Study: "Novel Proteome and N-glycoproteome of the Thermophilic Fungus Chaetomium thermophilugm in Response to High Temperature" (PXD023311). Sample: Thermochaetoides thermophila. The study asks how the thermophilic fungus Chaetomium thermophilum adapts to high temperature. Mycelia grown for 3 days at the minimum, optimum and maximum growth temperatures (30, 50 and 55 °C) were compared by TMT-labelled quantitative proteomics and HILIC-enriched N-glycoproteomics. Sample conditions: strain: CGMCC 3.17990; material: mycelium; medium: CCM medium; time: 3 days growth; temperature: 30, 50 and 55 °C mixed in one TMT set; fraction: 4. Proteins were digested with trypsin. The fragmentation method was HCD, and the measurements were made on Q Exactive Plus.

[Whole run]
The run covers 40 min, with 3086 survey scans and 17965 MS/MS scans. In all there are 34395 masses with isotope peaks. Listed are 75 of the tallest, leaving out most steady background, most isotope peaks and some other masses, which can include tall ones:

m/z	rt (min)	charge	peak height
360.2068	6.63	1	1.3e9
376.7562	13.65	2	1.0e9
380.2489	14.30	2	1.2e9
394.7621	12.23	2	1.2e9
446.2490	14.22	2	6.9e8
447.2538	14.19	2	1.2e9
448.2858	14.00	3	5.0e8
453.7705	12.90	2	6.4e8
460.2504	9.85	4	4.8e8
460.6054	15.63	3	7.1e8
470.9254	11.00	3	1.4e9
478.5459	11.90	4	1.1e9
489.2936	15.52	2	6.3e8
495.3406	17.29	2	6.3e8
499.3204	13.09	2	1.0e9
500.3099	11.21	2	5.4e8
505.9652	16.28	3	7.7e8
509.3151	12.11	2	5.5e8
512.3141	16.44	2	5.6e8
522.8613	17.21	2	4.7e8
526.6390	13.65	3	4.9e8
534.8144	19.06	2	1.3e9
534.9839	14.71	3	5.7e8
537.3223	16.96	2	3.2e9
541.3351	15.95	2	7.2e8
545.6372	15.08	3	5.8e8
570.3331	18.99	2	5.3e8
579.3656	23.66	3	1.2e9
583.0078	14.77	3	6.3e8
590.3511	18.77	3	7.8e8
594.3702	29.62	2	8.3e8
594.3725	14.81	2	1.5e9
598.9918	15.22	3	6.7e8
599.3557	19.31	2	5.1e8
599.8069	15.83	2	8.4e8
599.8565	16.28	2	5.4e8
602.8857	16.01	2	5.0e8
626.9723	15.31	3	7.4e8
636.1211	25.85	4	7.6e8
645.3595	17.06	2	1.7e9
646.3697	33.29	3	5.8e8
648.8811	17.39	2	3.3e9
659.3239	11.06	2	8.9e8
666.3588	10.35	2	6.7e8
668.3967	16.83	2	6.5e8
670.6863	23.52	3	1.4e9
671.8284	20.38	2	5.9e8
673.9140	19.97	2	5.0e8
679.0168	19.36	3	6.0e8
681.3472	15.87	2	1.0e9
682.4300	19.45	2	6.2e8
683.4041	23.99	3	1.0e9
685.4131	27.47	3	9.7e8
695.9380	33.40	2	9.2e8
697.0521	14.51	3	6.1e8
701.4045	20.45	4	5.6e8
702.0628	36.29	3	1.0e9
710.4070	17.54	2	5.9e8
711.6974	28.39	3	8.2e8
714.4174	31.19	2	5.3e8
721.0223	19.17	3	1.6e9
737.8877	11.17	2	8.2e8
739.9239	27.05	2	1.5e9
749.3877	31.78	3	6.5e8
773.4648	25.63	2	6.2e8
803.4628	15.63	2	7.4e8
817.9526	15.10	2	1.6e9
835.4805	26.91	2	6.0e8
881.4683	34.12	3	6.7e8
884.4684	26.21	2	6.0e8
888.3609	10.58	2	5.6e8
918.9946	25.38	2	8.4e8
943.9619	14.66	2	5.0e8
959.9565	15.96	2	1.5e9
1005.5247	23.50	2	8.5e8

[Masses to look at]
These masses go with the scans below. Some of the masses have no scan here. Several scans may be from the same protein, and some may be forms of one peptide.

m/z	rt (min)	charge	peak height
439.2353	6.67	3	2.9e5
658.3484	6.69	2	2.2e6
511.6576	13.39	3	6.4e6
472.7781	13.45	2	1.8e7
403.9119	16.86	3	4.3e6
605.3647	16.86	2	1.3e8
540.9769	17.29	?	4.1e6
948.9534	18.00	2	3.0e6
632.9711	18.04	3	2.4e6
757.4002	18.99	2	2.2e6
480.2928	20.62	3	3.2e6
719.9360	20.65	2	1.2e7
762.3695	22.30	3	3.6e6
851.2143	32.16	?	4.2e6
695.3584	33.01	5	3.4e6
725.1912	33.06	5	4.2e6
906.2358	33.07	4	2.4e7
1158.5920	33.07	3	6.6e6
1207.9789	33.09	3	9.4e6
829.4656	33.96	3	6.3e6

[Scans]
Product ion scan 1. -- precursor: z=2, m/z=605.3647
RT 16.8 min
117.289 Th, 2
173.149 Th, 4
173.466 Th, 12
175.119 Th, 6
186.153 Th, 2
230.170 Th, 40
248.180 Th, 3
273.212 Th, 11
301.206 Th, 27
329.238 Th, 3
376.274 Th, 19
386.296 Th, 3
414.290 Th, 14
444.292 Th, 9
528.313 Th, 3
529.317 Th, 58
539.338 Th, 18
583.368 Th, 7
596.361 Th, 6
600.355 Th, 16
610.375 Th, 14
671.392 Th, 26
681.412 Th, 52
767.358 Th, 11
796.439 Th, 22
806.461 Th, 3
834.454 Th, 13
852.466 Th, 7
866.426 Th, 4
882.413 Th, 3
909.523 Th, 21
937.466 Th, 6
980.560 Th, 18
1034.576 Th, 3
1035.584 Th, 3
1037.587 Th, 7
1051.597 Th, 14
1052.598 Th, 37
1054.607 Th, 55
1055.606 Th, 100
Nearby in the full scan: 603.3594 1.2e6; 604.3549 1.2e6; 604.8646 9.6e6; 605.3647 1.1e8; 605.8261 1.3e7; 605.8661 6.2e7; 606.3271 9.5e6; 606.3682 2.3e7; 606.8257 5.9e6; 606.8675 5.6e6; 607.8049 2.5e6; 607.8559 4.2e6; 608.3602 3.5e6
Fragment assignments:
m/z 376.27: y1 +K(+229.16)
m/z 539.34: y2 +Y
m/z 610.38: y3 +A
m/z 681.41: y4 +A
m/z 796.44: y5 +D
m/z 909.52: y6 +L
m/z 301.21: b1 +(+229.16)-A
m/z 414.29: b2 +L
m/z 529.32: b3 +D
m/z 600.36: b4 +A
m/z 671.39: b5 +A
m/z 834.45: b6 +Y
m/z 273.21: a1
m/z 386.30: a2
m/z 806.46: a6
m/z 596.36: precursor-H2O^2
m/z 230.17: tag ion
Peptide: (+229.16)-ALDAAYK(+229.16) (0.99)

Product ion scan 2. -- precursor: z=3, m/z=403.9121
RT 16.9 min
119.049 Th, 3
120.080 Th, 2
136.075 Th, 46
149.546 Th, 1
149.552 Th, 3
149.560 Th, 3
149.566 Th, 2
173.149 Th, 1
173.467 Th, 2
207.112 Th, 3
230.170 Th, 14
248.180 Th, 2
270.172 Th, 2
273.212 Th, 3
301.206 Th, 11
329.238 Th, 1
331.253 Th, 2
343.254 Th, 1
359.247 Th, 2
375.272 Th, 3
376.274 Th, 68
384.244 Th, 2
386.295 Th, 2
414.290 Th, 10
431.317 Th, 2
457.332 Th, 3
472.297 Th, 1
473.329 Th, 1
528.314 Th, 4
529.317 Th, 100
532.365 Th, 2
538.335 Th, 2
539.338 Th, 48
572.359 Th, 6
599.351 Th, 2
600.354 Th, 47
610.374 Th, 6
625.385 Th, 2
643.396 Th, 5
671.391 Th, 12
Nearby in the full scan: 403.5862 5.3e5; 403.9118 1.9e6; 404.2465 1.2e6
The same neutral mass as scan 1, in a different charge state and at about the same time. The peaks in common include that scan's b1, b2, b3, b4, b5, y1, y2 and y3.
Fragment assignments:
m/z 376.27: y1 +K(+229.16)
m/z 539.34: y2 +Y
m/z 270.17: y2^2
m/z 610.37: y3 +A
m/z 301.21: b1 +(+229.16)-A
m/z 414.29: b2 +L
m/z 529.32: b3 +D
m/z 600.35: b4 +A
m/z 671.39: b5 +A
m/z 359.25: y1-NH3
m/z 273.21: a1
m/z 386.30: a2
m/z 572.36: a4
m/z 643.40: a5
m/z 136.08: Imm-Y
m/z 230.17: tag ion
Peptide: (+229.16)-ALDAAYK(+229.16) (0.99)

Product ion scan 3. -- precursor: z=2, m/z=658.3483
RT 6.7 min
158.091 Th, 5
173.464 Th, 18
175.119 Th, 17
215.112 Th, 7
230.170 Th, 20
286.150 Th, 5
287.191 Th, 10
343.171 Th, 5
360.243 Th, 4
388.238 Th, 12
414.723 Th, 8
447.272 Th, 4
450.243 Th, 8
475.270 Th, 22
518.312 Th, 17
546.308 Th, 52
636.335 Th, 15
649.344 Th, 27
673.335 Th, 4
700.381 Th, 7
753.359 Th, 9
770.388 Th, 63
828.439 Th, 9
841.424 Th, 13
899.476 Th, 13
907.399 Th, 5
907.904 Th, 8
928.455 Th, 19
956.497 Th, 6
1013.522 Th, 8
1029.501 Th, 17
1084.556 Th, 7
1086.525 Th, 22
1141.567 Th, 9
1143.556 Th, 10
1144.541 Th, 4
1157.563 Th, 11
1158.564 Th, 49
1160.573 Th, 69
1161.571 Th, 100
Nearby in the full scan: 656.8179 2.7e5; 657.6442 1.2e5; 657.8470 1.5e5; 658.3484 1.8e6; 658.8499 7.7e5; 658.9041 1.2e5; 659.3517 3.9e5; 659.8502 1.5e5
Fragment assignments:
m/z 175.12: y1 +R
m/z 673.34: y9
m/z 770.39: y10 +P
m/z 841.42: y11 +A
m/z 928.46: y12 +S
m/z 1029.50: y13 +T
m/z 287.19: b1 +(+229.16)-G
m/z 388.24: b2 +T
m/z 475.27: b3 +S
m/z 546.31: b4 +A
m/z 700.38: b6 +PG
m/z 828.44: b8 +AG
m/z 899.48: b9 +A
m/z 956.50: b10 +G
m/z 1013.52: b11 +G
m/z 1084.56: b12 +A
m/z 1141.57: b13 +G
m/z 158.09: y1-NH3
m/z 215.11: y2-NH3
m/z 286.15: y3-NH3
m/z 343.17: y4-NH3
m/z 753.36: y10-NH3
m/z 360.24: a2
m/z 447.27: a3
m/z 518.31: a4
m/z 649.34: precursor-H2O^2
m/z 230.17: tag ion
Peptide: (+229.16)-GTSAPGAGAGGAGR (0.99)

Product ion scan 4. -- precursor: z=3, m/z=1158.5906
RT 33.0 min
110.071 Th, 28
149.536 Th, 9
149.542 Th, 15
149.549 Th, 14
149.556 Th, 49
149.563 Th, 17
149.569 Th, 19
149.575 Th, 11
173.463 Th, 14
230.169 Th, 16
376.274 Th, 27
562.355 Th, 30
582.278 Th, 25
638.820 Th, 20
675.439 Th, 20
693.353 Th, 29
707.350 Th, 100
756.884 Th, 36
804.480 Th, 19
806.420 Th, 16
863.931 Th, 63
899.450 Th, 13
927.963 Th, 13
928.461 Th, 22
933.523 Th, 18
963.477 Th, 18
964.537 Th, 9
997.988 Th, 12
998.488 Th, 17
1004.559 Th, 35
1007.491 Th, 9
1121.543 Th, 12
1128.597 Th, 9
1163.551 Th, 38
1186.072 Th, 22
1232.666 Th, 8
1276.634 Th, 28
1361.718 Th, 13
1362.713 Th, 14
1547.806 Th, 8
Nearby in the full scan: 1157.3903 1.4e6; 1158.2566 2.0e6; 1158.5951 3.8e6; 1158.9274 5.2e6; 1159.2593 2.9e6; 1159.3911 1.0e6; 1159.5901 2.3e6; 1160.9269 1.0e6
Fragment assignments:
m/z 376.27: y1 +K(+229.16)
m/z 562.36: y2 +W
m/z 675.44: y3 +I
m/z 804.48: y4 +E
m/z 933.52: y5 +E
m/z 1004.56: y6 +A
m/z 1232.67: y8 +EV
m/z 1361.72: y9 +E
m/z 1547.81: y11 +SV
m/z 1163.55: b7
m/z 582.28: b7^2
m/z 1276.63: b8 +L
m/z 638.82: b8^2
m/z 707.35: b9^2 +H
m/z 756.88: b10^2 +V
m/z 806.42: b11^2 +V
m/z 863.93: b12^2 +D
m/z 899.45: b13^2 +A
m/z 927.96: b14^2 +G
m/z 963.48: b15^2 +A
m/z 997.99: b16-H2O^2
m/z 998.49: b16-NH3^2
m/z 110.07: Imm-H
m/z 230.17: tag ion
m/z 928.46: b14^2 iso1
m/z 1362.71: y9 iso1
Peptide: (+229.16)-FRQEEEDLHVVDAGASVEEVAEEIWK(+229.16) selected as M+1 (0.99)

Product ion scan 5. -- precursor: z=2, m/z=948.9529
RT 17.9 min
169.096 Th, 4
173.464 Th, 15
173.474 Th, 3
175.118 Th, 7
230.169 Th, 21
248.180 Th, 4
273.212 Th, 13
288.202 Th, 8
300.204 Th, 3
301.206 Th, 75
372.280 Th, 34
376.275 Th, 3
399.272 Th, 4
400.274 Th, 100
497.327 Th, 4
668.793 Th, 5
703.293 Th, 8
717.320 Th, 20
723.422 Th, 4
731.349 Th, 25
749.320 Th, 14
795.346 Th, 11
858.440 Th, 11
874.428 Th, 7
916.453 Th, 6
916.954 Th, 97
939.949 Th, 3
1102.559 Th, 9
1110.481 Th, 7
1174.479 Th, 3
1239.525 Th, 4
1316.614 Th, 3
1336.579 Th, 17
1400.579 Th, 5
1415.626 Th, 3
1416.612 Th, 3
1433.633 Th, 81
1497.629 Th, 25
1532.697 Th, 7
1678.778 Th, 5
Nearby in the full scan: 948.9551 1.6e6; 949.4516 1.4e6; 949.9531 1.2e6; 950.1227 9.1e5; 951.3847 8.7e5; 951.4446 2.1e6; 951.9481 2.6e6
Fragment assignments:
m/z 175.12: y1 +R
m/z 288.20: y2 +L
m/z 795.35: y6
m/z 1174.48: y9 +TYD
m/z 1400.58: y11 +PE
m/z 1497.63: y12 +P
m/z 749.32: y12^2
m/z 301.21: b1 +(+229.16)-A
m/z 400.27: b2 +V
m/z 497.33: b3 +P
m/z 723.42: b5 +PE
m/z 1102.56: b8 +TYD
m/z 731.35: y6-CH4SO
m/z 1110.48: y9-CH4SO
m/z 1239.53: y10-CH4SO
m/z 1336.58: y11-CH4SO
m/z 1433.63: y12-CH4SO
m/z 717.32: y12-CH4SO^2
m/z 1532.70: y13-CH4SO
m/z 273.21: a1
m/z 372.28: a2
m/z 916.95: precursor-CH4SO^2
m/z 939.95: precursor-H2O^2
m/z 703.29: internal-PPETYD
m/z 230.17: tag ion
Peptide: (+229.16)-AVPPETYDAM(+15.99)C(+57.02)ELR (0.99)

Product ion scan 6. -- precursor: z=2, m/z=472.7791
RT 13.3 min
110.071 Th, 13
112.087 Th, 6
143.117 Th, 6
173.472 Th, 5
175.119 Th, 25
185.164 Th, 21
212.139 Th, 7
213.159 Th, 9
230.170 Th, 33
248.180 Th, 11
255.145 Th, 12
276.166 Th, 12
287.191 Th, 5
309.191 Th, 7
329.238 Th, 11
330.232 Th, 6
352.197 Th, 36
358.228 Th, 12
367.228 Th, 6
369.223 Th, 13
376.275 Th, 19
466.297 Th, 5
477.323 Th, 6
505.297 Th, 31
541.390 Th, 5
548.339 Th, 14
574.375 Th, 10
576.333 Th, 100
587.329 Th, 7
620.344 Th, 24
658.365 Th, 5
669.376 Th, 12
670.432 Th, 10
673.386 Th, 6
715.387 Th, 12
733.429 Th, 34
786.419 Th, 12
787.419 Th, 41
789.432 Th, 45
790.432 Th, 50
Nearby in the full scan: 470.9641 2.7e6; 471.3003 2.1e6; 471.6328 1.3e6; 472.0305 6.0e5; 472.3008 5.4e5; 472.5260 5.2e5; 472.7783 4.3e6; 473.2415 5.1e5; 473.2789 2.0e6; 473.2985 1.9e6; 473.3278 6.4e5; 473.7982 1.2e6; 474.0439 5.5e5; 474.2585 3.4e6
Fragment assignments:
m/z 175.12: y1 +R
m/z 369.22: y3 +PP
m/z 587.33: y5 +FA
m/z 658.37: y6 +A
m/z 287.19: b1 +(+229.16)-G
m/z 358.23: b2 +A
m/z 505.30: b3 +F
m/z 576.33: b4 +A
m/z 673.39: b5 +P
m/z 255.15: y2-NH3
m/z 352.20: y3-NH3
m/z 330.23: a2
m/z 548.34: a4
m/z 112.09: Imm-R-NH3
m/z 230.17: tag ion
Peptide: (+229.16)-GAFAPPR (0.99)

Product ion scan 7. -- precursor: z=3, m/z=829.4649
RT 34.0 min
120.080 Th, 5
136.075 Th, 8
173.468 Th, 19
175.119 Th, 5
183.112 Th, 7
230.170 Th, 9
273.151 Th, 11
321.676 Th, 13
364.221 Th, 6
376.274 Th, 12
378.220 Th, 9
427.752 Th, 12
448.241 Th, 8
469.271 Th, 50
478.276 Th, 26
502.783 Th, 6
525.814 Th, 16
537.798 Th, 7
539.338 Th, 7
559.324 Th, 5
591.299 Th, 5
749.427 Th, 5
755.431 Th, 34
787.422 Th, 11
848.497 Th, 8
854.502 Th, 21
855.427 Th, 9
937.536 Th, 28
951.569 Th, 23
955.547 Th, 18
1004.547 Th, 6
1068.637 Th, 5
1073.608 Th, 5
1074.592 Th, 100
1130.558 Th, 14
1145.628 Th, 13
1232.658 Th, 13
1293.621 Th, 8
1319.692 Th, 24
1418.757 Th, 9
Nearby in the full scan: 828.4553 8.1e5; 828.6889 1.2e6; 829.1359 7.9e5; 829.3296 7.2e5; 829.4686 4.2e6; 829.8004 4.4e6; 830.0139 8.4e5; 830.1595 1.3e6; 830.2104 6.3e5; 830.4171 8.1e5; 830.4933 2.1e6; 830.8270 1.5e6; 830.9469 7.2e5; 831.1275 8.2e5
Fragment assignments:
m/z 175.12: y1 +R
m/z 749.43: y6
m/z 848.50: y7 +V
m/z 1074.59: y9 +PE
m/z 537.80: y9^2
m/z 1145.63: y10 +A
m/z 1232.66: y11 +S
m/z 1319.69: y12 +S
m/z 1418.76: y13 +V
m/z 448.24: b2 +(+229.16)-M(+15.99)A
m/z 755.43: b5 +PPL
m/z 854.50: b6 +V
m/z 955.55: b7 +T
m/z 1068.64: b8 +L
m/z 937.54: b7-H2O
m/z 136.08: Imm-Y
m/z 230.17: tag ion
Peptide: (+229.16)-M(+15.99)APPLVTLVSSAPEVQYVALR (0.99)

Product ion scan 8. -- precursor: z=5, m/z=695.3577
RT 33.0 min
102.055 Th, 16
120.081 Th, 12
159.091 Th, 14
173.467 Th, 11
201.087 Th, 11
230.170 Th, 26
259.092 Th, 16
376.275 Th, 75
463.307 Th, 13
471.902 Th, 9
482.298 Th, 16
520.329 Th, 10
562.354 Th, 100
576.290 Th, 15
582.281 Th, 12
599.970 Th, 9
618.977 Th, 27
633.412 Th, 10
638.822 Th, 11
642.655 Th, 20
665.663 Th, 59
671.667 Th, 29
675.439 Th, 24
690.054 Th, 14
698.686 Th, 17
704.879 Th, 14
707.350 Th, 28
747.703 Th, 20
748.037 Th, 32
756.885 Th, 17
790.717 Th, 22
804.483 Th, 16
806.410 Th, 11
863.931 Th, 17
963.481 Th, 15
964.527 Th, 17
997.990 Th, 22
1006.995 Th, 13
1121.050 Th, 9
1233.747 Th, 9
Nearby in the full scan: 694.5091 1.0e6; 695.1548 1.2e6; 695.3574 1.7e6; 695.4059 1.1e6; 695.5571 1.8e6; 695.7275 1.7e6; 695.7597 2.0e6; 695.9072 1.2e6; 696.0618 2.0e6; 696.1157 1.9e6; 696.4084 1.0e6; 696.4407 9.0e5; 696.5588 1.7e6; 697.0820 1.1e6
Fragment assignments:
m/z 376.28: y1 +K(+229.16)
m/z 562.35: y2 +W
m/z 675.44: y3 +I
m/z 804.48: y4 +E
m/z 582.28: b7^2
m/z 638.82: b8^2 +L
m/z 707.35: b9^2 +H
m/z 471.90: b9^3
m/z 756.89: b10^2 +V
m/z 863.93: b12^2 +VD
m/z 576.29: b12^3
m/z 599.97: b13^3 +A
m/z 618.98: b14^3 +G
m/z 963.48: b15^2 +A
m/z 642.66: b15^3
m/z 1007.00: b16^2 +S
m/z 671.67: b16^3
m/z 1121.05: b18^2 +VE
m/z 747.70: b18^3
m/z 790.72: b19^3 +E
m/z 997.99: b16-H2O^2
m/z 201.09: internal-AE
m/z 259.09: internal-EE
m/z 102.06: Imm-E
m/z 120.08: Imm-F
m/z 159.09: Imm-W
m/z 230.17: tag ion
m/z 748.04: b18^3 iso1
Peptide: (+229.16)-FRQEEEDLHVVDAGASVEEVAEEIWK(+229.16) (0.99)

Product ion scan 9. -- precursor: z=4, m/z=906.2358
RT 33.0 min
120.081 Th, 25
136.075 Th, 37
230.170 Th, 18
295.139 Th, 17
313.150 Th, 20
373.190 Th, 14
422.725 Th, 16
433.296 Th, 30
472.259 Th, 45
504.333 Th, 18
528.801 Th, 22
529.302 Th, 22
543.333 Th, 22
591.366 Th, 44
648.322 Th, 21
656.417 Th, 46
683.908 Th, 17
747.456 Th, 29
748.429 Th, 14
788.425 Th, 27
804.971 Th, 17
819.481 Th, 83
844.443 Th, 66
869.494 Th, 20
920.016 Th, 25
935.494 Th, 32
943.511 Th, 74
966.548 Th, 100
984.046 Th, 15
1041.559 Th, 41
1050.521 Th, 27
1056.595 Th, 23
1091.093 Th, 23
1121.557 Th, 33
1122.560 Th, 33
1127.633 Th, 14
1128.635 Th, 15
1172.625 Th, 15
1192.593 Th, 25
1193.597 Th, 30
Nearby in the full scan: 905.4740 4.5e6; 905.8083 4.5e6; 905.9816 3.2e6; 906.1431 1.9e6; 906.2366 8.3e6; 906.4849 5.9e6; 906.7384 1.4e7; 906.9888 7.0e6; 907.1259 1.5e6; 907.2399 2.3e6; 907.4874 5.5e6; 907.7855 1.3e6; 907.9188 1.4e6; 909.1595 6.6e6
Fragment assignments:
m/z 433.30: y2 +GK(+229.16)
m/z 504.33: y3 +A
m/z 591.37: y4 +S
m/z 747.46: y6 +GV
m/z 683.91: y9^2 +K(+229.16)FD
m/z 748.43: y10^2 +E
m/z 804.97: y11^2 +L
m/z 869.49: y12^2 +E
m/z 920.02: y13^2 +T
m/z 984.05: y14^2 +Q
m/z 1041.56: y15^2 +D
m/z 1091.09: y16^2 +V
m/z 1172.63: y17^2 +Y
m/z 543.33: b3 +(+229.16)-AIE
m/z 656.42: b4 +I
m/z 819.48: b5 +Y
m/z 966.55: b6 +F
m/z 295.14: internal-PSQ-H2O
m/z 313.15: internal-PSQ
m/z 120.08: Imm-F
m/z 136.08: Imm-Y
m/z 230.17: tag ion
Peptide: (+229.16)-AIEIYFPSQYVDQTELEK(+229.16)FDGVSAGK(+229.16) (0.99)

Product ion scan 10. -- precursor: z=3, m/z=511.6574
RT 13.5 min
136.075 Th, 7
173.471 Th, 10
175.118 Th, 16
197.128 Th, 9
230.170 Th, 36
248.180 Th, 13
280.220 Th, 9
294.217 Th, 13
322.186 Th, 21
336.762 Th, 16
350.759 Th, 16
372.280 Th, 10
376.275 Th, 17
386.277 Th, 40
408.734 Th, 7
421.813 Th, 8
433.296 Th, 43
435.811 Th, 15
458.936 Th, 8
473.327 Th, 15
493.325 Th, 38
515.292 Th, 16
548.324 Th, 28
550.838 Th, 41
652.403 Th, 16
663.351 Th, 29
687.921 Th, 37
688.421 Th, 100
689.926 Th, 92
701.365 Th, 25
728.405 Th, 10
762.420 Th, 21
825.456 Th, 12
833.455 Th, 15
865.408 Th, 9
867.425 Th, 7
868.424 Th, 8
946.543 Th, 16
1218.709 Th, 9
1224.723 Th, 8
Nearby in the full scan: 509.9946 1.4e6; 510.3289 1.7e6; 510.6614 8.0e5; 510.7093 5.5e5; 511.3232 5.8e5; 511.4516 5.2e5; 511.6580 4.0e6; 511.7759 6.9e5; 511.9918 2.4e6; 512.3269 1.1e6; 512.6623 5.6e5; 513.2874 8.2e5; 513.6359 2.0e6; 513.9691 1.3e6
Fragment assignments:
m/z 376.28: y1 +K(+229.16)
m/z 433.30: y2 +G
m/z 548.32: y3 +D
m/z 663.35: y4 +D
m/z 762.42: y5 +V
m/z 833.46: y6 +A
m/z 946.54: y7 +I
m/z 294.22: b1^2 +(+229.16)-K(+229.16)
m/z 350.76: b2^2 +I
m/z 386.28: b3^2 +A
m/z 435.81: b4^2 +V
m/z 493.33: b5^2 +D
m/z 550.84: b6^2 +D
m/z 230.17: tag ion
Peptide: (+229.16)-K(+229.16)IAVDDGK(+229.16) (0.99)

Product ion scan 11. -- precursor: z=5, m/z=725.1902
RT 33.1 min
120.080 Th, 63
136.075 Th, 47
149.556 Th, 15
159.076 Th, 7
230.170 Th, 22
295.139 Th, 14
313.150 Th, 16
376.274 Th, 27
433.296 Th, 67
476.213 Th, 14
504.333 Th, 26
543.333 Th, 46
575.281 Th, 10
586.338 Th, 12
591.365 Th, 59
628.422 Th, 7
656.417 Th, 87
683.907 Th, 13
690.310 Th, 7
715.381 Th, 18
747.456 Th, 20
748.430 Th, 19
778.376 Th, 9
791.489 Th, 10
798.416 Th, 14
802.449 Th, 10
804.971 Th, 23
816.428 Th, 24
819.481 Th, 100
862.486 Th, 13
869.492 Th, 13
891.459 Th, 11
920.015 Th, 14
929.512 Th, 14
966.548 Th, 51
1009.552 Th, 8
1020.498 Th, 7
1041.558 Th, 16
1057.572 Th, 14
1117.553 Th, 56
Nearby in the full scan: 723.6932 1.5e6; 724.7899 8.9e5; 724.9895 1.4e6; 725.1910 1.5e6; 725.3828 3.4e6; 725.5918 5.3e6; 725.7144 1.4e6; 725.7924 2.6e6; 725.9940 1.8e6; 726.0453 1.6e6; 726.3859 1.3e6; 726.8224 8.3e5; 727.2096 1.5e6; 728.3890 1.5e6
Same neutral mass as scan 9, in a different charge state and at about the same time. Recurring here: that scan's y4, y6, y9^2, y10^2, y11^2, y12^2, y13^2 and y15^2.
Fragment assignments:
m/z 376.27: y1 +K(+229.16)
m/z 433.30: y2 +G
m/z 504.33: y3 +A
m/z 591.37: y4 +S
m/z 747.46: y6 +GV
m/z 862.49: y7 +D
m/z 1009.55: y8 +F
m/z 683.91: y9^2 +K(+229.16)
m/z 748.43: y10^2 +E
m/z 804.97: y11^2 +L
m/z 869.49: y12^2 +E
m/z 920.02: y13^2 +T
m/z 1041.56: y15^2 +DQ
m/z 543.33: b3 +(+229.16)-AIE
m/z 656.42: b4 +I
m/z 819.48: b5 +Y
m/z 966.55: b6 +F
m/z 628.42: a4
m/z 791.49: a5
m/z 159.08: internal-SA
m/z 295.14: internal-PSQ-H2O
m/z 313.15: internal-PSQ
m/z 476.21: internal-PSQY
m/z 575.28: internal-PSQYV
m/z 690.31: internal-PSQYVD
m/z 120.08: Imm-F
m/z 136.08: Imm-Y
m/z 230.17: tag ion
Peptide: (+229.16)-AIEIYFPSQYVDQTELEK(+229.16)FDGVSAGK(+229.16) (0.99)
Probably mixed in: (+229.16)-DLQETLQPELEMIETR, 3+, precursor 725.38. Ions: b3 586.34, b4 715.38, y6 778.38, b5 816.43, y7 891.46, b6 929.51, y8 1020.50, b7 1057.57, y9 1117.55

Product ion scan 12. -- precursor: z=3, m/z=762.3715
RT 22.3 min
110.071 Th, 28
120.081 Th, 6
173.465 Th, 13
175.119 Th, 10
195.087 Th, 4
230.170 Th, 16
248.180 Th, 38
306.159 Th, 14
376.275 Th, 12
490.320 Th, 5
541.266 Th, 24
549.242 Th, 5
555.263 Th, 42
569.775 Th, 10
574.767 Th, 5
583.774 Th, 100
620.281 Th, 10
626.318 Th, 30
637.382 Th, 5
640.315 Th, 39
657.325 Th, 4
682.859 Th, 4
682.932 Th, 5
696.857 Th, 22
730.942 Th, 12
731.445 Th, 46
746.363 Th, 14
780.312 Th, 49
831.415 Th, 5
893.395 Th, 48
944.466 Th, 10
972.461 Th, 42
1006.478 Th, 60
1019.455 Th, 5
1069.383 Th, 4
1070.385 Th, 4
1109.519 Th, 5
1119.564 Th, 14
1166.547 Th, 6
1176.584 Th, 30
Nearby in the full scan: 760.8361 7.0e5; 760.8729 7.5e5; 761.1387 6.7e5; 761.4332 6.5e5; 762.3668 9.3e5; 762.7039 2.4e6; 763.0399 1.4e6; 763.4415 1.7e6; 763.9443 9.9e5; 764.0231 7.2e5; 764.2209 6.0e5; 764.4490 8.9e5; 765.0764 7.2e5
Fragment assignments:
m/z 175.12: y1 +R
m/z 306.16: y2 +M
m/z 549.24: y4 +NE
m/z 620.28: y5 +A
m/z 780.31: y6 +C(+57.02)
m/z 893.40: y7 +I
m/z 1006.48: y8 +L
m/z 1119.56: y9 +I
m/z 1176.58: y10 +G
m/z 657.33: y11^2 +H
m/z 746.36: b6
m/z 972.46: b8 +PE
m/z 1109.52: b9 +H
m/z 555.26: b9^2
m/z 1166.55: b10 +G
m/z 583.77: b10^2
m/z 640.32: b11^2 +I
m/z 696.86: b12^2 +L
m/z 574.77: b10-H2O^2
m/z 944.47: a8
m/z 195.09: internal-HG
m/z 110.07: Imm-H
m/z 120.08: Imm-F
m/z 230.17: tag ion
Peptide: (+229.16)-Q(-17.03)GGGFSPEHGILIC(+57.02)ANEMR (0.65)

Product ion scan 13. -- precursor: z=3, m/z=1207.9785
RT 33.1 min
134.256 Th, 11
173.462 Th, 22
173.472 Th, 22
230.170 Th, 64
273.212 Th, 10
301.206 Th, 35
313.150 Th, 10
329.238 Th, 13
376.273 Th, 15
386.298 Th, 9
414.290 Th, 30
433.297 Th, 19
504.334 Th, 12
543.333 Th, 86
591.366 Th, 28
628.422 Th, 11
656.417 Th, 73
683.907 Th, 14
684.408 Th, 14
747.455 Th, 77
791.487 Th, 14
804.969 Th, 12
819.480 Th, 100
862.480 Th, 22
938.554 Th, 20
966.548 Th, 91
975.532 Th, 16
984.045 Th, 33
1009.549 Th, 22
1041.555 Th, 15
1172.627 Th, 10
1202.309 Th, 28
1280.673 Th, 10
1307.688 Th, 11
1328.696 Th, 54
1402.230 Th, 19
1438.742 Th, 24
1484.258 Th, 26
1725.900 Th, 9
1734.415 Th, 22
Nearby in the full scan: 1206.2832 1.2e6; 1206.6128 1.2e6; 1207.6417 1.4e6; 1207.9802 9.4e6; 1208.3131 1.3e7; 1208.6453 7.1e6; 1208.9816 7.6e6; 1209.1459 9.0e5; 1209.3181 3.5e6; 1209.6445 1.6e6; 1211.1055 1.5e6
The same neutral mass as scan 9, at another charge and at about the same time. Shared peaks include that scan's y3, y4, y6, y9^2, y11^2, y14^2, y15^2 and y17^2.
Fragment assignments:
m/z 376.27: y1 +K(+229.16)
m/z 433.30: y2 +G
m/z 504.33: y3 +A
m/z 591.37: y4 +S
m/z 747.46: y6 +GV
m/z 862.48: y7 +D
m/z 1009.55: y8 +F
m/z 683.91: y9^2 +K(+229.16)
m/z 804.97: y11^2 +LE
m/z 984.05: y14^2 +QTE
m/z 1041.56: y15^2 +D
m/z 1172.63: y17^2 +YV
m/z 1328.70: y20^2 +PSQ
m/z 1402.23: y21^2 +F
m/z 301.21: b1 +(+229.16)-A
m/z 414.29: b2 +I
m/z 543.33: b3 +E
m/z 656.42: b4 +I
m/z 819.48: b5 +Y
m/z 966.55: b6 +F
m/z 975.53: y14-NH3^2
m/z 273.21: a1
m/z 386.30: a2
m/z 628.42: a4
m/z 791.49: a5
m/z 938.55: a6
m/z 1202.31: precursor-NH3^3
m/z 313.15: internal-PSQ
m/z 230.17: tag ion
m/z 684.41: y9^2 iso1
Peptide: (+229.16)-AIEIYFPSQYVDQTELEK(+229.16)FDGVSAGK(+229.16) (0.99)

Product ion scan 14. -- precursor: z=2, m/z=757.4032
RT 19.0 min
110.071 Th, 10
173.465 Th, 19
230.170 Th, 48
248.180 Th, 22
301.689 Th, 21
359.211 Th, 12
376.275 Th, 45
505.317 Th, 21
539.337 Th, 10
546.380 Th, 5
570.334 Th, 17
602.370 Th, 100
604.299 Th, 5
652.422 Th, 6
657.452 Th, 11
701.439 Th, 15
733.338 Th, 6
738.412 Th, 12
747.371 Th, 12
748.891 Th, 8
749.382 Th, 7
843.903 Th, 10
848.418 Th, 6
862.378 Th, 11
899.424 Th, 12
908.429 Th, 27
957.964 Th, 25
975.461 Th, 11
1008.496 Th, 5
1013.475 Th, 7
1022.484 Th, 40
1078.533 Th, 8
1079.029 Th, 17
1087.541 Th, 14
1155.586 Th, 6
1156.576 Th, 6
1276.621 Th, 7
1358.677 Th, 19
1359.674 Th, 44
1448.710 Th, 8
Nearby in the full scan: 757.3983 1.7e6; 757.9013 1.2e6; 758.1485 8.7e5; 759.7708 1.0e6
Fragment assignments:
m/z 376.28: y1 +K(+229.16)
m/z 539.34: y2 +Y
m/z 652.42: y3 +L
m/z 1155.59: y7
m/z 359.21: b1 +(+229.16)-E
m/z 604.30: b3 +MN
m/z 733.34: b4 +E
m/z 862.38: b5 +E
m/z 975.46: b6 +L
m/z 748.89: precursor-NH3^2
m/z 230.17: tag ion
Peptide: (+229.16)-EMNEELYK(+229.16) (0.99)

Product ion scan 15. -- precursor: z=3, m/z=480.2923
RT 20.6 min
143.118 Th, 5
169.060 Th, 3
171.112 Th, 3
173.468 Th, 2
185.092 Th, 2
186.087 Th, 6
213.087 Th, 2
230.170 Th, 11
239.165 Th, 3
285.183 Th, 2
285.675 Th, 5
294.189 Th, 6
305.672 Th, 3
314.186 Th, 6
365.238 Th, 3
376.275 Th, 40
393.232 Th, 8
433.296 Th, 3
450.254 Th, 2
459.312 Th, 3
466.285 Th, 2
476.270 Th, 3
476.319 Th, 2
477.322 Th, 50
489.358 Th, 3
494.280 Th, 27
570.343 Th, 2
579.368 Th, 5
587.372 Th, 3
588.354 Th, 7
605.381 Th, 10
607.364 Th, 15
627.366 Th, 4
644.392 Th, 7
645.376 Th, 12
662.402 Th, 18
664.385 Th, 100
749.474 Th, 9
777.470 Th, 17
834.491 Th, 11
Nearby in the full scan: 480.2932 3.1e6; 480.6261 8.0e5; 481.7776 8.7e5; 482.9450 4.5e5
Fragment assignments:
m/z 376.28: y1 +K(+229.16)
m/z 477.32: y2 +T
m/z 239.17: y2^2
m/z 605.38: y3 +Q
m/z 662.40: y4 +G
m/z 393.23: b1 +(+229.16)-Y
m/z 494.28: b2 +T
m/z 607.36: b3 +I
m/z 664.39: b4 +G
m/z 777.47: b5 +L
m/z 834.49: b6 +G
m/z 459.31: y2-H2O
m/z 587.37: y3-H2O
m/z 588.35: y3-NH3
m/z 294.19: y3-H2O^2
m/z 644.39: y4-H2O
m/z 645.38: y4-NH3
m/z 476.27: b2-H2O
m/z 365.24: a1
m/z 466.29: a2
m/z 579.37: a3
m/z 749.47: a5
m/z 143.12: internal-IG-CO
m/z 171.11: internal-IG
m/z 186.09: internal-GQ
m/z 230.17: tag ion
Peptide: (+229.16)-YTIGLGQTK(+229.16) (0.99)

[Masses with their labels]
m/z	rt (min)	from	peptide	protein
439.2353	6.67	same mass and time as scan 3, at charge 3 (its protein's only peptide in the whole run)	(+229.16)-GTSAPGAGAGGAGR	Cytochrome b561 domain-containing protein (G0S6A6) (rests on one peptide)
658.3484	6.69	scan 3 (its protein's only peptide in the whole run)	(+229.16)-GTSAPGAGAGGAGR	Cytochrome b561 domain-containing protein (G0S6A6) (rests on one peptide)
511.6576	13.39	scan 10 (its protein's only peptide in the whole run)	(+229.16)-K(+229.16)IAVDDGK(+229.16)	COP9 signalosome complex subunit 6 (G0S874) (rests on one peptide)
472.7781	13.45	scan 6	(+229.16)-GAFAPPR	AP complex subunit beta (G0S302)
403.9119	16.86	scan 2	(+229.16)-ALDAAYK(+229.16)	Hydroxymethylglutaryl-CoA synthase (G0S8X1)
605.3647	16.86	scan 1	(+229.16)-ALDAAYK(+229.16)	Hydroxymethylglutaryl-CoA synthase (G0S8X1)
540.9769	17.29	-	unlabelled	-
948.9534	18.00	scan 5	(+229.16)-AVPPETYDAM(+15.99)C(+57.02)ELR	Hydroxymethylglutaryl-CoA synthase (G0S8X1)
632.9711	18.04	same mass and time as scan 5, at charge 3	(+229.16)-AVPPETYDAM(+15.99)C(+57.02)ELR	Hydroxymethylglutaryl-CoA synthase (G0S8X1)
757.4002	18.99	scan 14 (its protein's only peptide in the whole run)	(+229.16)-EMNEELYK(+229.16)	chitinase (G0S2M6) (rests on one peptide)
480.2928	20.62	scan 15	(+229.16)-YTIGLGQTK(+229.16)	Hydroxymethylglutaryl-CoA synthase (G0S8X1)
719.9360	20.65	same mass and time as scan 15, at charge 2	(+229.16)-YTIGLGQTK(+229.16)	Hydroxymethylglutaryl-CoA synthase (G0S8X1)
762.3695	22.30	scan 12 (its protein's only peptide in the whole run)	(+229.16)-Q(-17.03)GGGFSPEHGILIC(+57.02)ANEMR (uncertain)	Mitochondrial inner membrane protease ATP23 (G0S437), if the peptide is right (rests on one peptide)
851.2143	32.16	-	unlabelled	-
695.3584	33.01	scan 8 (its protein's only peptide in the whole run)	(+229.16)-FRQEEEDLHVVDAGASVEEVAEEIWK(+229.16)	Thymidylate kinase (G0SD19) (rests on one peptide)
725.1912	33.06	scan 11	(+229.16)-AIEIYFPSQYVDQTELEK(+229.16)FDGVSAGK(+229.16)	Hydroxymethylglutaryl-CoA synthase (G0S8X1)
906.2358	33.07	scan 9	(+229.16)-AIEIYFPSQYVDQTELEK(+229.16)FDGVSAGK(+229.16)	Hydroxymethylglutaryl-CoA synthase (G0S8X1)
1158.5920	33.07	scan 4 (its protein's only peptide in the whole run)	(+229.16)-FRQEEEDLHVVDAGASVEEVAEEIWK(+229.16) selected as M+1	Thymidylate kinase (G0SD19) (rests on one peptide)
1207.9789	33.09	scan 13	(+229.16)-AIEIYFPSQYVDQTELEK(+229.16)FDGVSAGK(+229.16)	Hydroxymethylglutaryl-CoA synthase (G0S8X1)
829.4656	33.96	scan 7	(+229.16)-M(+15.99)APPLVTLVSSAPEVQYVALR	AP complex subunit beta (G0S302)

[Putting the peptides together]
- Scans 1, 2, 5, 9, 11, 13 and 15: 4 peptides of Hydroxymethylglutaryl-CoA synthase (CTHT_0043740, G0S8X1, Chaetomium thermophilum). These scans cover residues 12-46, 242-248 and 430-443 of its 483 residues.
- Scans 6 and 7: 2 peptides of AP complex subunit beta (CTHT_0019150, G0S302, Chaetomium thermophilum). These scans cover residues 10-16 and 287-307 of its 758 residues.